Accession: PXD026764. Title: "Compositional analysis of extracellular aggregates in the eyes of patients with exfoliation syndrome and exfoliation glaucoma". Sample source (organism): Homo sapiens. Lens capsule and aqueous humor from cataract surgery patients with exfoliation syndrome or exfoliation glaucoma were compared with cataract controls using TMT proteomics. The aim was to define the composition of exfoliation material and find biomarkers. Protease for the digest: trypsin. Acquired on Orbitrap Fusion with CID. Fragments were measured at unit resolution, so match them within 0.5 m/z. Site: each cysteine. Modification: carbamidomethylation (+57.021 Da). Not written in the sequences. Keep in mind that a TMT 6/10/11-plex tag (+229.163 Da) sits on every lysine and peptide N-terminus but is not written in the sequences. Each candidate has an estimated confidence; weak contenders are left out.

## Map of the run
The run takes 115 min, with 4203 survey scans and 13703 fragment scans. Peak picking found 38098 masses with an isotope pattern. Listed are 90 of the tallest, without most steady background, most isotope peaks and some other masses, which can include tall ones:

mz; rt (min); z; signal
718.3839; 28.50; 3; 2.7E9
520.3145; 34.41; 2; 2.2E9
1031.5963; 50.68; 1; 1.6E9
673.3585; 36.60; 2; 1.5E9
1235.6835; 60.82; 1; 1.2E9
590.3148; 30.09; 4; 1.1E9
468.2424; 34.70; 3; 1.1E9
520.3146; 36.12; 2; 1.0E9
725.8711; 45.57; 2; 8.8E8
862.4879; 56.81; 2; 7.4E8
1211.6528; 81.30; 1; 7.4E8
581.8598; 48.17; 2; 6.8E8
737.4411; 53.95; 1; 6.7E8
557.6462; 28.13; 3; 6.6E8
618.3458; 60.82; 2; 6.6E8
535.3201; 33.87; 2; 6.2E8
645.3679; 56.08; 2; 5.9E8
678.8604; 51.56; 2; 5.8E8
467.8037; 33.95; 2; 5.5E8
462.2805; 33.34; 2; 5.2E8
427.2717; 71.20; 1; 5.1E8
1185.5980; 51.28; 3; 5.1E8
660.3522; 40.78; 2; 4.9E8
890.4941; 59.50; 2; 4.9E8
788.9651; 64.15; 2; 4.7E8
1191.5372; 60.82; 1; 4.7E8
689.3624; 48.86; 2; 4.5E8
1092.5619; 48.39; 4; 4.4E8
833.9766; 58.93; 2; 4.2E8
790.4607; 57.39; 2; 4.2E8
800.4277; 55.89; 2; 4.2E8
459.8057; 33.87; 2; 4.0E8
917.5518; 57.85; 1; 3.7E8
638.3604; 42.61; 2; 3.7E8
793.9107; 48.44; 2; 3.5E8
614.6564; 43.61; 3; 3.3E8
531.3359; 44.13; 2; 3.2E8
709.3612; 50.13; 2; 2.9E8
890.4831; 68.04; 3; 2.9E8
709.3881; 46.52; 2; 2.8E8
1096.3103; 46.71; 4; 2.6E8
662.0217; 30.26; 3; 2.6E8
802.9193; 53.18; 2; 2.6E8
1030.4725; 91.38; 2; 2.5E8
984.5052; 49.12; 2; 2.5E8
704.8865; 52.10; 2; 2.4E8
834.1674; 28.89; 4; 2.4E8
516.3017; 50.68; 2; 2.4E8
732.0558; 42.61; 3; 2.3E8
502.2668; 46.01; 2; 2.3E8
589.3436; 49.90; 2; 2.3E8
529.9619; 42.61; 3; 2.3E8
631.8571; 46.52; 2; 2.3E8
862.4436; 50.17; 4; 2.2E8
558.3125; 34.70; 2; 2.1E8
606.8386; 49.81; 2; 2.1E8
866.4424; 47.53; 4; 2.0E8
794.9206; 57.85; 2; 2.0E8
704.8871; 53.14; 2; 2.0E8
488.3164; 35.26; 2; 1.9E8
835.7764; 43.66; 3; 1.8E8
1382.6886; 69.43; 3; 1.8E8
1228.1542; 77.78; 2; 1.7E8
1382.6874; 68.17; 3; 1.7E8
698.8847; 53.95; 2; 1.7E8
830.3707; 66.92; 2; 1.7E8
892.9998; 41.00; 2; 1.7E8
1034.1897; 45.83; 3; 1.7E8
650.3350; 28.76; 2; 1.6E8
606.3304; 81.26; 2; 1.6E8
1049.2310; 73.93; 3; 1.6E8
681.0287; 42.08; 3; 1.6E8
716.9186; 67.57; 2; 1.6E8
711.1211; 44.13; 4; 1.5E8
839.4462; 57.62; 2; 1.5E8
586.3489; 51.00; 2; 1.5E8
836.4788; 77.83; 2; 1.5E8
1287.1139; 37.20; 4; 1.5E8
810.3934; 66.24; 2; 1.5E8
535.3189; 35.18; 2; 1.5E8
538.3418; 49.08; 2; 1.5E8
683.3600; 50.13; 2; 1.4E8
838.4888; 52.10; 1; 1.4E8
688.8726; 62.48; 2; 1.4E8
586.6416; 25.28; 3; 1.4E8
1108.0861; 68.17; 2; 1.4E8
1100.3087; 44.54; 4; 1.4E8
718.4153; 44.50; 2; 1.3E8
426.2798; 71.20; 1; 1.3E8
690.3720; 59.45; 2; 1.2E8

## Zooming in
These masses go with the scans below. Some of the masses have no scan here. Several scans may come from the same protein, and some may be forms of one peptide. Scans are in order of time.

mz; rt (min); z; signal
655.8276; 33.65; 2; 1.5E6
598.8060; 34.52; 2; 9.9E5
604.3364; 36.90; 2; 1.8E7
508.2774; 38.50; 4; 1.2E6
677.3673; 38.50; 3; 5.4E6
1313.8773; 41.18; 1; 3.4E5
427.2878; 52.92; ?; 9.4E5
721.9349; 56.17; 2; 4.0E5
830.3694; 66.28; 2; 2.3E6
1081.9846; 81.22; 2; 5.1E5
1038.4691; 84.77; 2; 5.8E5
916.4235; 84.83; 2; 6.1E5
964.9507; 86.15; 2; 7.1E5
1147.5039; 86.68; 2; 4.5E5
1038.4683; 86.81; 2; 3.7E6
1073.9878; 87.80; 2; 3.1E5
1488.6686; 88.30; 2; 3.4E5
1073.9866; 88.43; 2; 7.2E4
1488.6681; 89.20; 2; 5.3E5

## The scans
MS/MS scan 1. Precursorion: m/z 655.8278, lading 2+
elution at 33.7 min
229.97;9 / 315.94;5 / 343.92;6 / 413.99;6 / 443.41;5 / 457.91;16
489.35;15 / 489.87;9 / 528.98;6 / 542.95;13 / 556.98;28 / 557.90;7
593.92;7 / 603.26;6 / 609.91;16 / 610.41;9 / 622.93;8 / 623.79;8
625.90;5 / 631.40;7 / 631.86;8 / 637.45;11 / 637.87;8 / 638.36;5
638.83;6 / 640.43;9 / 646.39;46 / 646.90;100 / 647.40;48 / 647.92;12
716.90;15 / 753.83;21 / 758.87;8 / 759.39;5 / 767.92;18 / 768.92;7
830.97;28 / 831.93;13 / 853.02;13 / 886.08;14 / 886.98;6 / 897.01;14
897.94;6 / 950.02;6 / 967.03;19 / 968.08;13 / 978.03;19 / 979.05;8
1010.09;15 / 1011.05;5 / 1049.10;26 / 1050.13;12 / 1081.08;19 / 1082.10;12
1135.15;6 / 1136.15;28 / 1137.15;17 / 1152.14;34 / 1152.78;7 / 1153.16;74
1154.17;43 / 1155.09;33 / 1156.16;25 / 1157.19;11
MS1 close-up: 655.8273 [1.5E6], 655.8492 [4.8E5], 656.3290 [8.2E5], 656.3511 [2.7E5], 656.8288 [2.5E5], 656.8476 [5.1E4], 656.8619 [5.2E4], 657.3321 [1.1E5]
Labelled peaks: b1 343.92, b2 457.91, a3 528.98, b3 556.98, b3 isotope 557.90, y5 593.92, p-H2O(2+) 646.90, p-NH3(2+) 647.40, b4 716.90, y6 753.83, b5 830.97, b5 isotope 831.93, y7 853.02, y8 967.03, y8 isotope 968.08, b6 978.03, b6 isotope 979.05, b7 1049.10, b7 isotope 1050.13, b8 1136.15, b8 isotope 1137.15
Best candidate: NNVCNFASR
Assignment confidence: 0.99
From: Collagen alpha-1(IV) chain (COL4A1, P02462) (or a close relative)

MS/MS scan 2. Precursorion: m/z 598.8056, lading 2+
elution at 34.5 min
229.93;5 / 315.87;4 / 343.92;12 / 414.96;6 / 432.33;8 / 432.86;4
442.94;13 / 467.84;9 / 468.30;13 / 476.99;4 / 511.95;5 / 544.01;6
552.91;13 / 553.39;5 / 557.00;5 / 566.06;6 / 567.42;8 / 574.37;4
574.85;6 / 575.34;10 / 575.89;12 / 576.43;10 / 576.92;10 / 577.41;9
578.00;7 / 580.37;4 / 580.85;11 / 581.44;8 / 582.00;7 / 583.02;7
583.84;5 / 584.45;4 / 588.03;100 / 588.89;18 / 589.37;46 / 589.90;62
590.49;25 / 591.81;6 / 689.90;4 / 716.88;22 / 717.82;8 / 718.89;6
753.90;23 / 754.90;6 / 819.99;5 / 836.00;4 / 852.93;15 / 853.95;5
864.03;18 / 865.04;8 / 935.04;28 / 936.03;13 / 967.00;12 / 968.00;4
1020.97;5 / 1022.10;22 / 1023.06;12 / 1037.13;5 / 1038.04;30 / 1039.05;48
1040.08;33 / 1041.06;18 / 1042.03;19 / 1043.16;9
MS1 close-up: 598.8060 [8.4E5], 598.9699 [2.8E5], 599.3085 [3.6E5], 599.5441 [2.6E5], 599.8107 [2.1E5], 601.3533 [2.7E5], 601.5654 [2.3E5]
Compared with scan 1, this peptide measures about 114.04 Da lighter. Recurring here: that scan's b1, y6 and y7. Moved by the same mass: that scan's b3 to 442.94 (b2 here), b5 to 716.88 (b4 here), b6 to 864.03 (b5 here), b7 to 935.04 (b6 here), b8 to 1022.10 (b7 here).
Labelled peaks: b1 343.92, a2 414.96, b2 442.94, a3 574.85, y5-H2O 575.89, p-H2O(2+) 589.90, b4 716.88, b4 isotope 717.82, y6 753.90, y6 isotope 754.90, y7 852.93, y7 isotope 853.95, b5 864.03, b5 isotope 865.04, b6 935.04, b6 isotope 936.03, b7 1022.10, b7 isotope 1023.06
Best candidate: NVCNFASR
Assignment confidence: 0.98
From: Collagen alpha-1(IV) chain (COL4A1, P02462) (or a close relative)

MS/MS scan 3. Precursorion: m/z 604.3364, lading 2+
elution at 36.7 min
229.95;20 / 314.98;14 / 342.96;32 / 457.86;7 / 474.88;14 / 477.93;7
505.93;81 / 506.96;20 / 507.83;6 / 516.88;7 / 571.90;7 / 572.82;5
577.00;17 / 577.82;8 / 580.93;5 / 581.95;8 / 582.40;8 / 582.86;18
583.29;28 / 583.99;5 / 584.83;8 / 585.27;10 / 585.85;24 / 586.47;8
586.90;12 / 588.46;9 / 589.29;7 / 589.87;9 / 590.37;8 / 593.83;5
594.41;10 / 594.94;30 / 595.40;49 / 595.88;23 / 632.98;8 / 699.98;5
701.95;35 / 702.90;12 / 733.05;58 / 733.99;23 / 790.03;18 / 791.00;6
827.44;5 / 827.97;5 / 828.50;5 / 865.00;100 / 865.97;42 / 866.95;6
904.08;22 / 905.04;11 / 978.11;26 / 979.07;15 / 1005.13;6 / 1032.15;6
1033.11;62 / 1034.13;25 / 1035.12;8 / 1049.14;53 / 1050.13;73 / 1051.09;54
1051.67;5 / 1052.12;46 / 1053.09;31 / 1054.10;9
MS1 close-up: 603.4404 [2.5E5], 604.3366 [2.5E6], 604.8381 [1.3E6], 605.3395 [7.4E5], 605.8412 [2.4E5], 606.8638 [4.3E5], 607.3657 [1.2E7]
Labelled peaks: a1 314.98, b1 342.96, y4-NH3 457.86, y4 474.88, a2 477.93, b2 505.93, b2 isotope 506.96, a3 577.00, y5-H2O 584.83, y5-NH3 585.85, p-H2O(2+) 595.40, y6 701.95, y6 isotope 702.90, b4 733.05, b4 isotope 733.99, b5 790.03, b5 isotope 791.00, y7 865.00, y7 isotope 865.97, b6 904.08, b6 isotope 905.04, a7 1005.13, b7 1033.11, b7 isotope 1034.13
Best candidate: LYVQGNER
Assignment confidence: 0.95
From: Collagen alpha-1(IV) chain (COL4A1, P02462)

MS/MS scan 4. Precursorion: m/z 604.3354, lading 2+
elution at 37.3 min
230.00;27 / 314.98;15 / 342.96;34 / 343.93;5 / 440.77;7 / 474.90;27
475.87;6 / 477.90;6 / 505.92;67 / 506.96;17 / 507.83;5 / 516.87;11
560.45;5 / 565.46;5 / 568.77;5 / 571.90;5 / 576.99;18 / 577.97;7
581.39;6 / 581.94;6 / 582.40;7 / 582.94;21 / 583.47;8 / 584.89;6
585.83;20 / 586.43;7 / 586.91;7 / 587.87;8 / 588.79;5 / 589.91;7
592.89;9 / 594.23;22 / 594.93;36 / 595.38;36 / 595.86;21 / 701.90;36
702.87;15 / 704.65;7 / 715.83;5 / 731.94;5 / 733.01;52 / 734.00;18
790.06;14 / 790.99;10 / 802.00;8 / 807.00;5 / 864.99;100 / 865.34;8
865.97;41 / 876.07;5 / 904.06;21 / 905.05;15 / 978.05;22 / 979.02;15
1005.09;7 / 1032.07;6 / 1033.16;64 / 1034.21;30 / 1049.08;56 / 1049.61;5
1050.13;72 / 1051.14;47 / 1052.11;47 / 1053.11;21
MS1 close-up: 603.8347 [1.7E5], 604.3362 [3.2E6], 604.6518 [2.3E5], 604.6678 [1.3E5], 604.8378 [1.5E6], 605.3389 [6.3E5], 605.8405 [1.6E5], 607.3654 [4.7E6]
The same precursor as scan 3. Recurring here: scan 3's b2, b4, b5, b6, b7, y4, y6 and y7.
Labelled peaks: a1 314.98, b1 342.96, y4 474.90, y4 isotope 475.87, a2 477.90, b2 505.92, b2 isotope 506.96, a3 576.99, y5-H2O 584.89, y5-NH3 585.83, p-H2O(2+) 595.38, y6 701.90, y6 isotope 702.87, b4 733.01, b4 isotope 734.00, b5 790.06, y7 864.99, a6 876.07, b6 904.06, b6 isotope 905.05, b7 1033.16, b7 isotope 1034.21
Best candidate: LYVQGNER
Assignment confidence: 0.95
From: Collagen alpha-1(IV) chain (COL4A1, P02462)

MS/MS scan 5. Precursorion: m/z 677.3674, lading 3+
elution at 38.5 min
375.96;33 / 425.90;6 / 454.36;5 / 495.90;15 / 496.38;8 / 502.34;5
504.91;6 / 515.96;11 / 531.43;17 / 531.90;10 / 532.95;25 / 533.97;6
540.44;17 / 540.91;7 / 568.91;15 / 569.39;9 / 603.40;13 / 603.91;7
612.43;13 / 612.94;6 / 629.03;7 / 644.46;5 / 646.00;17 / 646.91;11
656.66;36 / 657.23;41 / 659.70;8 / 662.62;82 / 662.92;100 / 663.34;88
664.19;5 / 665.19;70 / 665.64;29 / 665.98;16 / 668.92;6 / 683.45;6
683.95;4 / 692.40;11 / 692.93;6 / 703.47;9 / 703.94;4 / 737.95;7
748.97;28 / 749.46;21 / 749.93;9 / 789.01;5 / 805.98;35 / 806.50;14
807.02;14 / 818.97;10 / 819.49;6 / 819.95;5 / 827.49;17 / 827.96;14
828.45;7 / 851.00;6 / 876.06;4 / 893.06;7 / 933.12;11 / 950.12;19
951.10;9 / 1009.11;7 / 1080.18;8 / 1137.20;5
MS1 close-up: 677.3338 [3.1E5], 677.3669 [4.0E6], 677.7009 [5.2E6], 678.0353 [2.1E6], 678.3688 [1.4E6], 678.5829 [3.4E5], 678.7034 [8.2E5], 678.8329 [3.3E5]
Labelled peaks: y1 375.96, b7(2+) 454.36, b8-H2O(2+) 495.90, b8(2+) 504.91, y2-NH3 515.96, y13(3+) or b9-H2O(2+) 531.43, y2 532.95, y2 isotope 533.97, b9(2+) 540.44, b10(2+) 568.91, b11(2+) 612.43, y3-NH3 629.03, y3 646.00, b12(2+) 692.40, y11(2+) 703.94, b5 737.95, b13(2+) 748.97, y4-NH3 789.01, y4 805.98, b14(2+) 827.49, b6 851.00, y5-NH3 876.06, y5 893.06, y6-NH3 933.12, y6 950.12, y6 isotope 951.10, b8 1009.11, b9 1080.18, b10 1137.20
Best candidate: AHGQDLGTAGSCLR(cit)K
Assignment confidence: 0.90
From: Collagen alpha-1(IV) chain (COL4A1, P02462)

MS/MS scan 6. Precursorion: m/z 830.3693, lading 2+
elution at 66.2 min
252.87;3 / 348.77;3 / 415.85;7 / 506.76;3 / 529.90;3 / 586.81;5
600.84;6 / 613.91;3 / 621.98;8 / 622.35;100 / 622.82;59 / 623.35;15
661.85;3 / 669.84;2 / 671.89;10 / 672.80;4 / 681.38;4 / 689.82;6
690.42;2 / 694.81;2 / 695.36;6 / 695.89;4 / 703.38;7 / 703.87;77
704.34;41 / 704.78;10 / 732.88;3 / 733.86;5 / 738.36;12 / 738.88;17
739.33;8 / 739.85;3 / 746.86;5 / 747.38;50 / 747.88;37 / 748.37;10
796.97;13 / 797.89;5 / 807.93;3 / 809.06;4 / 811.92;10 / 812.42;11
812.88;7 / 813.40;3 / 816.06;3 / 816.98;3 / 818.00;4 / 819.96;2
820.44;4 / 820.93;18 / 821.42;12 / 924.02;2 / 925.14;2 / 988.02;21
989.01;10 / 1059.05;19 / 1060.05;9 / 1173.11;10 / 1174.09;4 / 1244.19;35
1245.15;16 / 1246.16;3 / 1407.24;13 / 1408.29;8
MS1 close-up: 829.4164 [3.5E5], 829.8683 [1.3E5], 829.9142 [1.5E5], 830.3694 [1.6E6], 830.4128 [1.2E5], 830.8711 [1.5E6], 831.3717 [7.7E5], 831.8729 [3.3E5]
Labelled peaks: y2 252.87, y3 415.85, b3-H2O 529.90, y5 600.84, b4 661.85, y6 671.89, y6 isotope 672.80, a5 796.97, b5-NH3 807.93, y7-NH3 818.00, p-H2O(2+) 820.93, b6 988.02, b6 isotope 989.01, b7 1059.05, b7 isotope 1060.05, b8 1173.11, b8 isotope 1174.09, b9 1244.19, b9 isotope 1245.15, b10 1407.24, b10 isotope 1408.29
Best candidate: GTCNYYANAYSF
Assignment confidence: 0.75
From: Collagen alpha-1(IV) chain (COL4A1, P02462), if the peptide is right

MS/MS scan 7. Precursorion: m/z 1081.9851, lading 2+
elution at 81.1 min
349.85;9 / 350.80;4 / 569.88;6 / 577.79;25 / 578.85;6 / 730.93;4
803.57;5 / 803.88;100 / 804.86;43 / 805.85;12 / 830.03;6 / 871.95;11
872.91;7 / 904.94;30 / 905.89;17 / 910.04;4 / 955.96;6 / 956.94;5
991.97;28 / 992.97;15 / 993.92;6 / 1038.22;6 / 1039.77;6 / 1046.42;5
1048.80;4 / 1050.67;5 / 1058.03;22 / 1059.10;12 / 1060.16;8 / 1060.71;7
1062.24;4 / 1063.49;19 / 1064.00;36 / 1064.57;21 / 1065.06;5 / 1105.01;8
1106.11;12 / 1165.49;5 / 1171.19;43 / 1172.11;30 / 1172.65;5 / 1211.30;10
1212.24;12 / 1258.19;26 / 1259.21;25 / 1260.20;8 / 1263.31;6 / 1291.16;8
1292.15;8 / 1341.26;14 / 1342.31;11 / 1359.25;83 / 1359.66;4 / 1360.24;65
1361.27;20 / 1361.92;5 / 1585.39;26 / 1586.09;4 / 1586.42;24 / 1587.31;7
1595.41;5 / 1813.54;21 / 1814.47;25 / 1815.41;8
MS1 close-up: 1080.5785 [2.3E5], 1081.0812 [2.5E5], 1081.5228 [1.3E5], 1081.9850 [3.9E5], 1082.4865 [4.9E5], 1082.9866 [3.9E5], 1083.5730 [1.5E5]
Labelled peaks: y3 349.85, y5 577.79, y5 isotope 578.85, y7 803.88, y7 isotope 804.86, b5 871.95, b5 isotope 872.91, y8 904.94, y8 isotope 905.89, y9 991.97, y9 isotope 992.97, b6 1058.03, b6 isotope 1059.10, y10 1105.01, b7 1171.19, b7 isotope 1172.11, b8 1258.19, b8 isotope 1259.21, y11 1291.16, y11 isotope 1292.15, b9-H2O 1341.26, b9 1359.25, b11 1585.39, b13 1813.54, b13 isotope 1814.47
Best candidate: NDYSYWLSTPEPMPM(ox)S
Assignment confidence: 0.55
Next best: NDYSYWLSTPEPMP(ox)MS (0.05)
Localization is not certain.
From: Collagen alpha-1(IV) chain (COL4A1, P02462) (or a close relative), if the peptide is right

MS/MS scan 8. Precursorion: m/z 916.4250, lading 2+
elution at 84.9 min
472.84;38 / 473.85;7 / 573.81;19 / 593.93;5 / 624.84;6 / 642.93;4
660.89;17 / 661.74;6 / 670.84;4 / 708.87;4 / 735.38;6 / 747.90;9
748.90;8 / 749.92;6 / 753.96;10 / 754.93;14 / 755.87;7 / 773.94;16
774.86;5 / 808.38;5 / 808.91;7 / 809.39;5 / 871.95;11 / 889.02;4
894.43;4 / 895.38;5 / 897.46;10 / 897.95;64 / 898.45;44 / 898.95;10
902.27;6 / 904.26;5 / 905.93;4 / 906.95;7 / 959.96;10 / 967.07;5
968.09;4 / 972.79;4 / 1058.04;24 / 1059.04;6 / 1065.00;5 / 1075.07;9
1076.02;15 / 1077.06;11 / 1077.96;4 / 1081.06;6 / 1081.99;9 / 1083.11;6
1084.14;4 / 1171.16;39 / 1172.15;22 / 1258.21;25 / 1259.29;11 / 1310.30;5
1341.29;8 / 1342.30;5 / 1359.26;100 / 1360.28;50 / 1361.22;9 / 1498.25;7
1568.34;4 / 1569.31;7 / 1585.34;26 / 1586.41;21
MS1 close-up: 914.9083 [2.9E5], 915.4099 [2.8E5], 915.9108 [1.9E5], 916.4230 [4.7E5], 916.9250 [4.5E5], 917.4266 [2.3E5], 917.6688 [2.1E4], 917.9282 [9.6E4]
Labelled peaks: y4 472.84, y4 isotope 473.85, y5 573.81, a3 593.93, y6-H2O 642.93, y6 660.89, y6 isotope 661.74, b4 708.87, y7 773.94, y7 isotope 774.86, b5 871.95, y8 959.96, b6 1058.04, b6 isotope 1059.04, b7 1171.16, b7 isotope 1172.15, b8 1258.21, b8 isotope 1259.29, b9-H2O 1341.29, b9 1359.26, b9 isotope 1360.28, b11-NH3 1568.34, b11 1585.34, b11 isotope 1586.41
Best candidate: NDYSYWLSTPEPM
Assignment confidence: 0.95
From: Collagen alpha-1(IV) chain (COL4A1, P02462) (or a close relative)

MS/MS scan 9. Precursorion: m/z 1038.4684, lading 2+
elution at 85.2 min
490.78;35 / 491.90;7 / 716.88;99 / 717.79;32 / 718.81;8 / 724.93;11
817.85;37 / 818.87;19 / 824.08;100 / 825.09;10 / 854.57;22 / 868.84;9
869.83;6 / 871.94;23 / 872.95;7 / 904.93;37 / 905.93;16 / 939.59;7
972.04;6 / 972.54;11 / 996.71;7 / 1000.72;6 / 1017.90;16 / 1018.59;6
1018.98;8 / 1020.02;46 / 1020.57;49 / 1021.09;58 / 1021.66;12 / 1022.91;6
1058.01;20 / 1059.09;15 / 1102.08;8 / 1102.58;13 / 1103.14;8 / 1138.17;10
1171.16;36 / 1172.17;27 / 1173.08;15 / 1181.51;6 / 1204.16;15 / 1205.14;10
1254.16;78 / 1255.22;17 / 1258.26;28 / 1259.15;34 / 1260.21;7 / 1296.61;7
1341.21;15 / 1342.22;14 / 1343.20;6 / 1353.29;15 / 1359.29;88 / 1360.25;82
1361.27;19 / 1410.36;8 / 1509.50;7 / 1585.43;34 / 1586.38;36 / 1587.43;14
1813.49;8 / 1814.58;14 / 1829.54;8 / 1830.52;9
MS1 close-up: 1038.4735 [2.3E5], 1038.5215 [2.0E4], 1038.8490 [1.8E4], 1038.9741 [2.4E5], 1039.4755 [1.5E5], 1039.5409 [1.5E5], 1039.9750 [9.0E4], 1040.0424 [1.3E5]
Relative to scan 8, the neutral mass is about 244.09 Da heavier. Recurring here: that scan's b5, b6, b7, b8, b9 and b11. Shifted by that mass: that scan's y4 to 716.88 (y6 here), y5 to 817.85 (y7 here), y6 to 904.93 (y8 here), y8 to 1204.16 (y10 here).
Labelled peaks: y4 490.78, y4 isotope 491.90, y6 716.88, y6 isotope 717.79, y7 817.85, y7 isotope 818.87, b5 871.94, b5 isotope 872.95, y8 904.93, y8 isotope 905.93, b6 1058.01, b6 isotope 1059.09, b7 1171.16, b7 isotope 1172.17, y10 1204.16, y10 isotope 1205.14, b8 1258.26, b9-H2O 1341.21, b9 1359.29, b9 isotope 1360.25, b11 1585.43, b11 isotope 1586.38, b13 1813.49
Best candidate: NDYSYWLSTPEPMPM(ox)
Assignment confidence: 0.60
Next best: NDYSYWLSTPEPM(ox)PM (0.20); NDYSYWLSTPEP(ox)MPM (0.05); NDYSYWLSTPEPMP(ox)M (0.05)
Localization is not certain.
From: Collagen alpha-1(IV) chain (COL4A1, P02462) (or a close relative)

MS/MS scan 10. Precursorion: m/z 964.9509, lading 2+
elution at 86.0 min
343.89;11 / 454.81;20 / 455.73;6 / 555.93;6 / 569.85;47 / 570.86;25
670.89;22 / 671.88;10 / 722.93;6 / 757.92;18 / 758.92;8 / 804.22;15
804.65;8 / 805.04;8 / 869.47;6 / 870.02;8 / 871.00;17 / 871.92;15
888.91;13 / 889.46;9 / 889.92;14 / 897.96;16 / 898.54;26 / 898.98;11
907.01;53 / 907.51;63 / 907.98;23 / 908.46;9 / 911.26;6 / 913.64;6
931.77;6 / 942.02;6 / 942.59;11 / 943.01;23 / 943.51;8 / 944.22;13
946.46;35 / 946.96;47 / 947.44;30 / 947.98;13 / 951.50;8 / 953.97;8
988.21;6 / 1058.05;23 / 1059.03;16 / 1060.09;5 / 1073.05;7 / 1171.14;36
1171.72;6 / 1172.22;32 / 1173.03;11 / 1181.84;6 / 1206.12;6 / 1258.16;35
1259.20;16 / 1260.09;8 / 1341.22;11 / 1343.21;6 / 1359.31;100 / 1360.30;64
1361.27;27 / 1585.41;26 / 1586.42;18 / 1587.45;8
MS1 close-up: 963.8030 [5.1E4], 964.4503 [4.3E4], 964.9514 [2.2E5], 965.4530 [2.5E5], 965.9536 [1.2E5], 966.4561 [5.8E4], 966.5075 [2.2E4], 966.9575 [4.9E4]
Compared with scan 8, this peptide measures about 97.05 Da heavier. Recurring here: scan 8's b6, b7, b8 and b9. Shifted by that mass: scan 8's y4 to 569.85 (y5 here), y5 to 670.89 (y6 here), y6 to 757.92 (y7 here), y7 to 871.00 (y8 here).
Labelled peaks: b1 or y3 343.89, y4-H2O 454.81, y4-H2O isotope 455.73, y5 569.85, y6 670.89, y6 isotope 671.88, y7 757.92, y7 isotope 758.92, y8 871.00, b6 1058.05, b6 isotope 1059.03, b7 1171.14, b8 1258.16, b8 isotope 1259.20, b9-H2O 1341.22, b9 1359.31, b9 isotope 1360.30, b11 or y13 1585.41
Best candidate: NDYSYWLSTPEPMP
Assignment confidence: 0.95
From: Collagen alpha-1(IV) chain (COL4A1, P02462) (or a close relative)

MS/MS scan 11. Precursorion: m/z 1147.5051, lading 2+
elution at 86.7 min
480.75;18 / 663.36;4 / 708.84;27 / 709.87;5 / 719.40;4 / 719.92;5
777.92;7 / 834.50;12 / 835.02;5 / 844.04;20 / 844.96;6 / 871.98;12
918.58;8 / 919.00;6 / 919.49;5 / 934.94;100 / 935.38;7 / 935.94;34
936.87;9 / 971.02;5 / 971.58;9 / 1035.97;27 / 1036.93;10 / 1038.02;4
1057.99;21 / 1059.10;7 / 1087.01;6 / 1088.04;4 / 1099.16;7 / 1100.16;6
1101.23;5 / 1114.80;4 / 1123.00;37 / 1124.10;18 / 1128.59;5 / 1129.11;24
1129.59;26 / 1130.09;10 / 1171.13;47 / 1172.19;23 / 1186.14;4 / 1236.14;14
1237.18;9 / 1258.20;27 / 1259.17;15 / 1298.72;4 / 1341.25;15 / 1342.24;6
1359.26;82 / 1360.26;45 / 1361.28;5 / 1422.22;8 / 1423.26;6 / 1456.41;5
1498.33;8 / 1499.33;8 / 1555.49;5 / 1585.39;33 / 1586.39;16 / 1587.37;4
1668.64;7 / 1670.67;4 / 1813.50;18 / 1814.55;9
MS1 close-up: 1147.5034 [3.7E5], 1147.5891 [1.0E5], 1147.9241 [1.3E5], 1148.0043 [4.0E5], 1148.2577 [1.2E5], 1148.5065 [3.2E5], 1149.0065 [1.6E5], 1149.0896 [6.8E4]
Labelled peaks: y4 480.75, y6 or b4 708.84, a5 844.04, b5 871.98, y8 934.94, y9 1035.97, y9 isotope 1036.93, b6 1057.99, b6 isotope 1059.10, y10 1123.00, y10 isotope 1124.10, b7 1171.13, b7 isotope 1172.19, y11 1236.14, y11 isotope 1237.18, b8 1258.20, b8 isotope 1259.17, b9-H2O 1341.25, b9 1359.26, b9 isotope 1360.26, y12 1422.22, y12 isotope 1423.26, b10 1456.41, y13 or b11 1585.39, b13 1813.50, b13 isotope 1814.55
Best candidate: NDYSYWLSTPEPMPMSM(ox)
Assignment confidence: 0.50
Next best: NDYSYWLSTPEPMPM(ox)SM (0.30); NDYSYWLSTPEPMP(ox)MSM (0.15)
Localization is not certain.
From: Collagen alpha-1(IV) chain (COL4A1, P02462) (or a close relative)

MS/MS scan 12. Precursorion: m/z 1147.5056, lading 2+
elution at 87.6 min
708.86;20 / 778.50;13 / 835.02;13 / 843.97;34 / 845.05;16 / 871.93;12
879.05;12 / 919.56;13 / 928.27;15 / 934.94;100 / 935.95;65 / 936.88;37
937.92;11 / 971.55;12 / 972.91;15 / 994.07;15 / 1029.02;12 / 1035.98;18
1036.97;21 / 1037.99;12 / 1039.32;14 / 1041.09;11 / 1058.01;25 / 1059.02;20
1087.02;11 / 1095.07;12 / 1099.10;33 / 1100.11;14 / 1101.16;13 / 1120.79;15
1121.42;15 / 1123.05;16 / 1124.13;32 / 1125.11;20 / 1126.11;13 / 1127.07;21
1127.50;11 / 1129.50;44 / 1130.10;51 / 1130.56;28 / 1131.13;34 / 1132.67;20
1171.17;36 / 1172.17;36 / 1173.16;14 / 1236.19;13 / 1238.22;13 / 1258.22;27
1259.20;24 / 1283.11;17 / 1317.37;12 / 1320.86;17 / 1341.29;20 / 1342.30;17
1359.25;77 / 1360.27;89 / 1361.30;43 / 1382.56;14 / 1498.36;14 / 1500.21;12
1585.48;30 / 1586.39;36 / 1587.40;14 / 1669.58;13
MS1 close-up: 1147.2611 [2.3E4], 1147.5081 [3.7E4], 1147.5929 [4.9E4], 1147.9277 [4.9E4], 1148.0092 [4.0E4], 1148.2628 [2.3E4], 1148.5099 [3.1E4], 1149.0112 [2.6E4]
Labelled peaks: -
Best candidate: unknown

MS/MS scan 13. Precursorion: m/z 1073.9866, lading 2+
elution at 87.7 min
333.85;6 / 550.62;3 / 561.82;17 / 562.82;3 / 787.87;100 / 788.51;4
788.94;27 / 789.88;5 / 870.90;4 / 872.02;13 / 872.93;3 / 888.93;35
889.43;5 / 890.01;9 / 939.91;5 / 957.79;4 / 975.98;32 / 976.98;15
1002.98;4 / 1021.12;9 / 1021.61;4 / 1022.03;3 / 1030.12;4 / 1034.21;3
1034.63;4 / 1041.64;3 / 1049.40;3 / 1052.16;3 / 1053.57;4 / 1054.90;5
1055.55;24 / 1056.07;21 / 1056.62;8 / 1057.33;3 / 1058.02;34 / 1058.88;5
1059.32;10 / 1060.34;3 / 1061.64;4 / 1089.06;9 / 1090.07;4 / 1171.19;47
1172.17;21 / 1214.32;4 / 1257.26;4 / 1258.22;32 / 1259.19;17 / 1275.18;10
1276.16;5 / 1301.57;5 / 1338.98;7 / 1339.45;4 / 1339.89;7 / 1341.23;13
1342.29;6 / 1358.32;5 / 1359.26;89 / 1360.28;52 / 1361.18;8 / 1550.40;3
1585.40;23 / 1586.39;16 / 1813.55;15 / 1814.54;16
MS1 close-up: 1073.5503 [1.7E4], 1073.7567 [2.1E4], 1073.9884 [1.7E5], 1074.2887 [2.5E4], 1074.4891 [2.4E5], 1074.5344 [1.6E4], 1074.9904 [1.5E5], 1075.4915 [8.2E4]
Relative to scan 10, this peptide measures about 218.07 Da heavier. Recurring here: that scan's b6, b7, b8 and b9. Moved by the same mass: scan 10's y5 to 787.87 (y7 here), y6 to 888.93 (y8 here), y7 to 975.98 (y9 here), y8 to 1089.06 (y10 here).
Labelled peaks: y3 333.85, y5 561.82, y5 isotope 562.82, y7 787.87, b5 872.02, b5 isotope 872.93, y8 888.93, y9 975.98, y9 isotope 976.98, a6 1030.12, b6 1058.02, b6 isotope 1058.88, y10 1089.06, y10 isotope 1090.07, b7 1171.19, b7 isotope 1172.17, y11-H2O 1257.26, b8 1258.22, b8 isotope 1259.19, y11 1275.18, y11 isotope 1276.16, b9-H2O 1341.23, b9 1359.26, b9 isotope 1360.28, b11 1585.40, b11 isotope 1586.39, b13 1813.55, b13 isotope 1814.54
Best candidate: NDYSYWLSTPEPMPMS
Assignment confidence: 0.85
From: Collagen alpha-1(IV) chain (COL4A1, P02462) (or a close relative)

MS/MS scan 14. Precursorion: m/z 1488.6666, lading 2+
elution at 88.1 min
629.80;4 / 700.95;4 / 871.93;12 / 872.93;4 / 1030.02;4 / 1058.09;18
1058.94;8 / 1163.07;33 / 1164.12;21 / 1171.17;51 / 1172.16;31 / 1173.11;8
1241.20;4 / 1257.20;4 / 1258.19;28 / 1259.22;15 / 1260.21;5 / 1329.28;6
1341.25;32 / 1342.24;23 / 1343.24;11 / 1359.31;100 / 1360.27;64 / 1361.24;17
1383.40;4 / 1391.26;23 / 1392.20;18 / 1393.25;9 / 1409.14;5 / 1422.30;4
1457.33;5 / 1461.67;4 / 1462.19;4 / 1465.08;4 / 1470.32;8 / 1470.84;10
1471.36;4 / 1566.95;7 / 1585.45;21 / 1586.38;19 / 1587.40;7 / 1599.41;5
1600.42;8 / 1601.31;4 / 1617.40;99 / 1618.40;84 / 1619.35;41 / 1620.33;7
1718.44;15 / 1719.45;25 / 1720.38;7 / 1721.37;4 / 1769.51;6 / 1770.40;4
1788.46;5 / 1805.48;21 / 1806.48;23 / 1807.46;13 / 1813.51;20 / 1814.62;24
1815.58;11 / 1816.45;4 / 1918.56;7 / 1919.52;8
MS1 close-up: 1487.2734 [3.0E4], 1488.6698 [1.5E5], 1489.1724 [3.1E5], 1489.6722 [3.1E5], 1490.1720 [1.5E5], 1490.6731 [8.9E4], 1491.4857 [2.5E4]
Labelled peaks: y7 700.95, b5 871.93, b5 isotope 872.93, b6 1058.09, b6 isotope 1058.94, y11 1163.07, y11 isotope 1164.12, b7 1171.17, b7 isotope 1172.16, b8-NH3 1241.20, b8 1258.19, b8 isotope 1259.22, b9-H2O 1341.25, b9 1359.31, b9 isotope 1360.27, y13 1391.26, y13 isotope 1392.20, b11 1585.45, b11 isotope 1586.38, y15-H2O 1599.41, y15-NH3 1600.42, y15-NH3 isotope 1601.31, y15 1617.40, y15 isotope 1618.40, y16 1718.44, y17-NH3 1788.46, y17 1805.48, y17 isotope 1806.48, b13 1813.51, b13 isotope 1814.62, y18 1918.56, y18 isotope 1919.52
Best candidate: NDYSYWLSTPEPMPMSM(ox)APITGEN
Assignment confidence: 0.35
Next best: NDYSYWLSTPEPMPM(ox)SMAPITGEN (0.20); NDYSYWLSTPEPMP(ox)MSMAPITGEN (0.10); NDYSYWLSTPEPMPMSMAP(ox)ITGEN (0.05)
Localization is not certain.
From: Collagen alpha-1(IV) chain (COL4A1, P02462), if the peptide is right

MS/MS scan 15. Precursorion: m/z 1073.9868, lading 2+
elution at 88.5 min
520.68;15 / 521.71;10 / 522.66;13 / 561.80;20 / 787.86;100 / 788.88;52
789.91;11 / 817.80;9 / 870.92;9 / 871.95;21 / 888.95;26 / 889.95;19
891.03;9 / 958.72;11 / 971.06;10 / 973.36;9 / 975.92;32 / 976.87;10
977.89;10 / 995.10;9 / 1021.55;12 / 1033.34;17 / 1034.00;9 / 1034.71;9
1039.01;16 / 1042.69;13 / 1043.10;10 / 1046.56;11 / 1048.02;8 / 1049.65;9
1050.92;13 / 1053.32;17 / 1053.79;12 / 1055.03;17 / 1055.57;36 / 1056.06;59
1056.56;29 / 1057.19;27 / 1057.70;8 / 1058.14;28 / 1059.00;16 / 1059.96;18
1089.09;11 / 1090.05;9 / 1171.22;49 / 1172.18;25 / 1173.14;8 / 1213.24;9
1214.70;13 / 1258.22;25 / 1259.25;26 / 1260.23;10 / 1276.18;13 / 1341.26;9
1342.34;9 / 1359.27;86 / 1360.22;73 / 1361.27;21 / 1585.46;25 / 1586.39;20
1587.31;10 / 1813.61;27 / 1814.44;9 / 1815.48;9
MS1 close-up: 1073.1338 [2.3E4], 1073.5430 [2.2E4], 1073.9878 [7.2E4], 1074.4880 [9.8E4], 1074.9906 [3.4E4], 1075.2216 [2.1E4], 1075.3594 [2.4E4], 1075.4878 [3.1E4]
The same precursor as scan 13. Shared peaks include scan 13's b9, b11, b13, y5, y7, y8, y9 and y10.
Labelled peaks: y5 561.80, y7 787.86, y7 isotope 788.88, b5 871.95, y8 888.95, y8 isotope 889.95, y9 975.92, y9 isotope 976.87, b6 1058.14, b6 isotope 1059.00, y10 1089.09, y10 isotope 1090.05, b7 1171.22, b7 isotope 1172.18, b8 1258.22, b9-H2O 1341.26, b9-H2O isotope 1342.34, b9 1359.27, b9 isotope 1360.22, b11 1585.46, b11 isotope 1586.39, b13 1813.61, b13 isotope 1814.44
Best candidate: NDYSYWLSTPEPMPMS
Assignment confidence: 0.55
From: Collagen alpha-1(IV) chain (COL4A1, P02462) (or a close relative), if the peptide is right

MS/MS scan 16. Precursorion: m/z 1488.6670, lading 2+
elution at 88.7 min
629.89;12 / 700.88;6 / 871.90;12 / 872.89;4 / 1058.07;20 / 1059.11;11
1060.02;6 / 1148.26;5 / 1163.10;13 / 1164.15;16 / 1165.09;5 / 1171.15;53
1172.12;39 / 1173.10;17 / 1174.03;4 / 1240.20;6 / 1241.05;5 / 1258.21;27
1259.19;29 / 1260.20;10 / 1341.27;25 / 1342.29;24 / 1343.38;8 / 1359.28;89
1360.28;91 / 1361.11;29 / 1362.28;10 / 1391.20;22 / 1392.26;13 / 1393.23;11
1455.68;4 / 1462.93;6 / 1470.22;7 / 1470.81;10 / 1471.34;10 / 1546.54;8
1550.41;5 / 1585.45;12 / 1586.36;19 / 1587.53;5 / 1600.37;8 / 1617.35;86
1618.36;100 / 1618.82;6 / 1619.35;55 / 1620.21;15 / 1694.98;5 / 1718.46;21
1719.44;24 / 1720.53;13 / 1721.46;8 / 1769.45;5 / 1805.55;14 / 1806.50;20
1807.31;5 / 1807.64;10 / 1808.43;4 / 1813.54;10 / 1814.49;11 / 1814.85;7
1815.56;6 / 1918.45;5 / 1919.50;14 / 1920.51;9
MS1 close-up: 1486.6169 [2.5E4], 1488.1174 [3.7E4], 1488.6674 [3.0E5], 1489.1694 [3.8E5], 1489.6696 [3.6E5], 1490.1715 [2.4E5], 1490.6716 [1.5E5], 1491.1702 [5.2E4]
Labelled peaks: y6 629.89, y7 700.88, b6 1058.07, b6 isotope 1059.11, y11 1163.10, b7 1171.15, b7 isotope 1172.12, b8-H2O 1240.20, b8-H2O isotope 1241.05, b8 1258.21, b9-H2O 1341.27, b9 1359.28, b9 isotope 1360.28, y13 1391.20, y13 isotope 1392.26, b11 1585.45, y15-NH3 1600.37, y15 1617.35, y15 isotope 1618.36, y16 1718.46, y16 isotope 1719.44, y17 1805.55, b13 1813.54, b13 isotope 1814.49, y18 1918.45
Best candidate: NDYSYWLSTPEPMPMSM(ox)APITGEN
Assignment confidence: 0.25
Next best: NDYSYWLSTPEPMPM(ox)SMAPITGEN (0.20); NDYSYWLSTPEPMP(ox)MSMAPITGEN (0.10)
Localization is not certain.
From: Collagen alpha-1(IV) chain (COL4A1, P02462), if the peptide is right

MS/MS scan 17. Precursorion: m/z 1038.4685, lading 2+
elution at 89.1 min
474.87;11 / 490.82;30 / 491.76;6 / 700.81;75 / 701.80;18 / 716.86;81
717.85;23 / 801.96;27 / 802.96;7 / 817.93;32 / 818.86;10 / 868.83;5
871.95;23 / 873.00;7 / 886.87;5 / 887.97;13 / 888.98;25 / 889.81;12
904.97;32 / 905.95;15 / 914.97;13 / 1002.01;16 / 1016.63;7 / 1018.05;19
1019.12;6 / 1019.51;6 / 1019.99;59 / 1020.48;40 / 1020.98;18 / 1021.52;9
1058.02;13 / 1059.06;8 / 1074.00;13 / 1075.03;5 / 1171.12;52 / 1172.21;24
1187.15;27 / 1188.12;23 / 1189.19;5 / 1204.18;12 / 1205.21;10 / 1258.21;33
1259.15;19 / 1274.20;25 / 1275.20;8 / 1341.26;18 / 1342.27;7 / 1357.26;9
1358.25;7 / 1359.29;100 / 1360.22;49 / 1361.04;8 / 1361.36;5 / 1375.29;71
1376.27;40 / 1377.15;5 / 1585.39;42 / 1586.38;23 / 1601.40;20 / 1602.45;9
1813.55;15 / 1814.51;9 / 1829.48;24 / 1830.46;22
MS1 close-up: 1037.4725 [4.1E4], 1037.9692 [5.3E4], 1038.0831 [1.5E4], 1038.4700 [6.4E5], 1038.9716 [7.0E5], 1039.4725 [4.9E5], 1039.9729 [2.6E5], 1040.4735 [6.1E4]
Labelled peaks: y4 490.82, y4 isotope 491.76, y6 716.86, y6 isotope 717.85, y7 817.93, y7 isotope 818.86, b5 871.95, b5 isotope 873.00, y8-H2O 886.87, y8 904.97, y8 isotope 905.95, y9 1018.05, y9 isotope 1019.12, b6 1058.02, b6 isotope 1059.06, b7 1171.12, b7 isotope 1172.21, y10 1204.18, y10 isotope 1205.21, b8 1258.21, b8 isotope 1259.15, b9-H2O 1341.26, b9 1359.29, b9 isotope 1360.22, b11 1585.39, b11 isotope 1586.38, b13 1829.48, b13 isotope 1830.46
Best candidate: NDYSYWLSTPEPM(ox)PM
Assignment confidence: 0.35
Next best: NDYSYWLSTPEPMPM(ox) (0.35); NDYSYWLSTPEP(ox)MPM (0.15); NDYSYWLSTP(ox)EPMPM (0.05)
Localization is not certain.
From: Collagen alpha-1(IV) chain (COL4A1, P02462) (or a close relative)

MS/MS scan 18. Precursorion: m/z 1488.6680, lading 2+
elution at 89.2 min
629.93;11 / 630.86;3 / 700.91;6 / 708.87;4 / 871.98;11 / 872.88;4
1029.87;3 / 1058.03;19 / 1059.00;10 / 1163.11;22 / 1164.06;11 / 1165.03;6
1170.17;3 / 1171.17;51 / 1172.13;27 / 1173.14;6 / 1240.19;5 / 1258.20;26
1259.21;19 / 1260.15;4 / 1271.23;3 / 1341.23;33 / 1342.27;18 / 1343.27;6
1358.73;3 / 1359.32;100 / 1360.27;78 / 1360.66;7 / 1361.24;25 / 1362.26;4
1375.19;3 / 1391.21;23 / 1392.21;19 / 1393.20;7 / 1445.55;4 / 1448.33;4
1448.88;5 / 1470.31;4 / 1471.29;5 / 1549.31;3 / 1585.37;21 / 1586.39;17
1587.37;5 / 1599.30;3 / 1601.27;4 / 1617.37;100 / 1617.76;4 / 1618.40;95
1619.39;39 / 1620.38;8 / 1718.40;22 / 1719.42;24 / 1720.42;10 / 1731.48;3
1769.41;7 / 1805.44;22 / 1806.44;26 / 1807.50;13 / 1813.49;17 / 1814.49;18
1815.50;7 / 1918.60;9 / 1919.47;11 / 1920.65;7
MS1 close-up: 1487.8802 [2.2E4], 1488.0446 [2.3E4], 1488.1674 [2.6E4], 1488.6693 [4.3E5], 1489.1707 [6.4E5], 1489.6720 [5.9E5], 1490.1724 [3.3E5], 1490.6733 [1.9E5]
Labelled peaks: y6 629.93, y6 isotope 630.86, y7 700.91, b4 708.87, b5 871.98, b5 isotope 872.88, b6 1058.03, b6 isotope 1059.00, y11 1163.11, y11 isotope 1164.06, b7 1171.17, b7 isotope 1172.13, b8-H2O 1240.19, b8 1258.20, b8 isotope 1259.21, b9-H2O 1341.23, b9 1359.32, b9 isotope 1360.27, y13 1391.21, y13 isotope 1392.21, b11 1585.37, b11 isotope 1586.39, y15-H2O 1599.30, y15 1617.37, y16 1718.40, y16 isotope 1719.42, y17 1805.44, y17 isotope 1806.44, b13 1813.49, b13 isotope 1814.49, y18 1918.60, y18 isotope 1919.47
Best candidate: NDYSYWLSTPEPMPMSM(ox)APITGEN
Assignment confidence: 0.25
Next best: NDYSYWLSTPEPMPM(ox)SMAPITGEN (0.20); NDYSYWLSTPEPMP(ox)MSMAPITGEN (0.10)
Localization is not certain.
From: Collagen alpha-1(IV) chain (COL4A1, P02462), if the peptide is right

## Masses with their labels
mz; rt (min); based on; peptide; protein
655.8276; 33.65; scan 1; NNVCNFASR; COL4A1 (or a close relative)
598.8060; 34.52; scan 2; NVCNFASR; COL4A1 (or a close relative)
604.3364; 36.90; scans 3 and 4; LYVQGNER; COL4A1
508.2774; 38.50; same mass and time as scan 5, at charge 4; AHGQDLGTAGSCLR(cit)K; COL4A1
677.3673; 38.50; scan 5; AHGQDLGTAGSCLR(cit)K; COL4A1
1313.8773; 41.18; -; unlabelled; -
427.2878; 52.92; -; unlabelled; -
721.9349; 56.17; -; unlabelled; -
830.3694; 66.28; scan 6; GTCNYYANAYSF (uncertain); COL4A1, if the peptide is right
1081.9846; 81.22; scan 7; NDYSYWLSTPEPMPM(ox)S (uncertain); COL4A1 (or a close relative), if the peptide is right
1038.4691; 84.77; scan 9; NDYSYWLSTPEPMPM(ox) (site uncertain); COL4A1 (or a close relative)
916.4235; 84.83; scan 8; NDYSYWLSTPEPM; COL4A1 (or a close relative)
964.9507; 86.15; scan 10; NDYSYWLSTPEPMP; COL4A1 (or a close relative)
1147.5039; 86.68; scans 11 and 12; NDYSYWLSTPEPMPMSM(ox) (site uncertain); COL4A1 (or a close relative)
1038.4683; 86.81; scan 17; NDYSYWLSTPEPM(ox)PM (site uncertain); COL4A1 (or a close relative)
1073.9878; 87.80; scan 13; NDYSYWLSTPEPMPMS; COL4A1 (or a close relative)
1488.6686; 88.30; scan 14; NDYSYWLSTPEPMPMSM(ox)APITGEN (only a guess); COL4A1, if the peptide is right
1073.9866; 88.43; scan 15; NDYSYWLSTPEPMPMS (uncertain); COL4A1 (or a close relative), if the peptide is right
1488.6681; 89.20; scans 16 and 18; NDYSYWLSTPEPMPMSM(ox)APITGEN (only a guess); COL4A1, if the peptide is right

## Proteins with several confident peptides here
- Scans 1, 2, 3, 4, 5, 8, 9, 10, 11, 13 and 17: 9 peptides of Collagen alpha-1(IV) chain (COL4A1, P02462). These scans cover residues 1474-1496 and 1508-1533 of its 1669 residues. 7 of the peptides could also come from a close relative. Scans 6, 7, 14, 15, 16 and 18 may belong here too.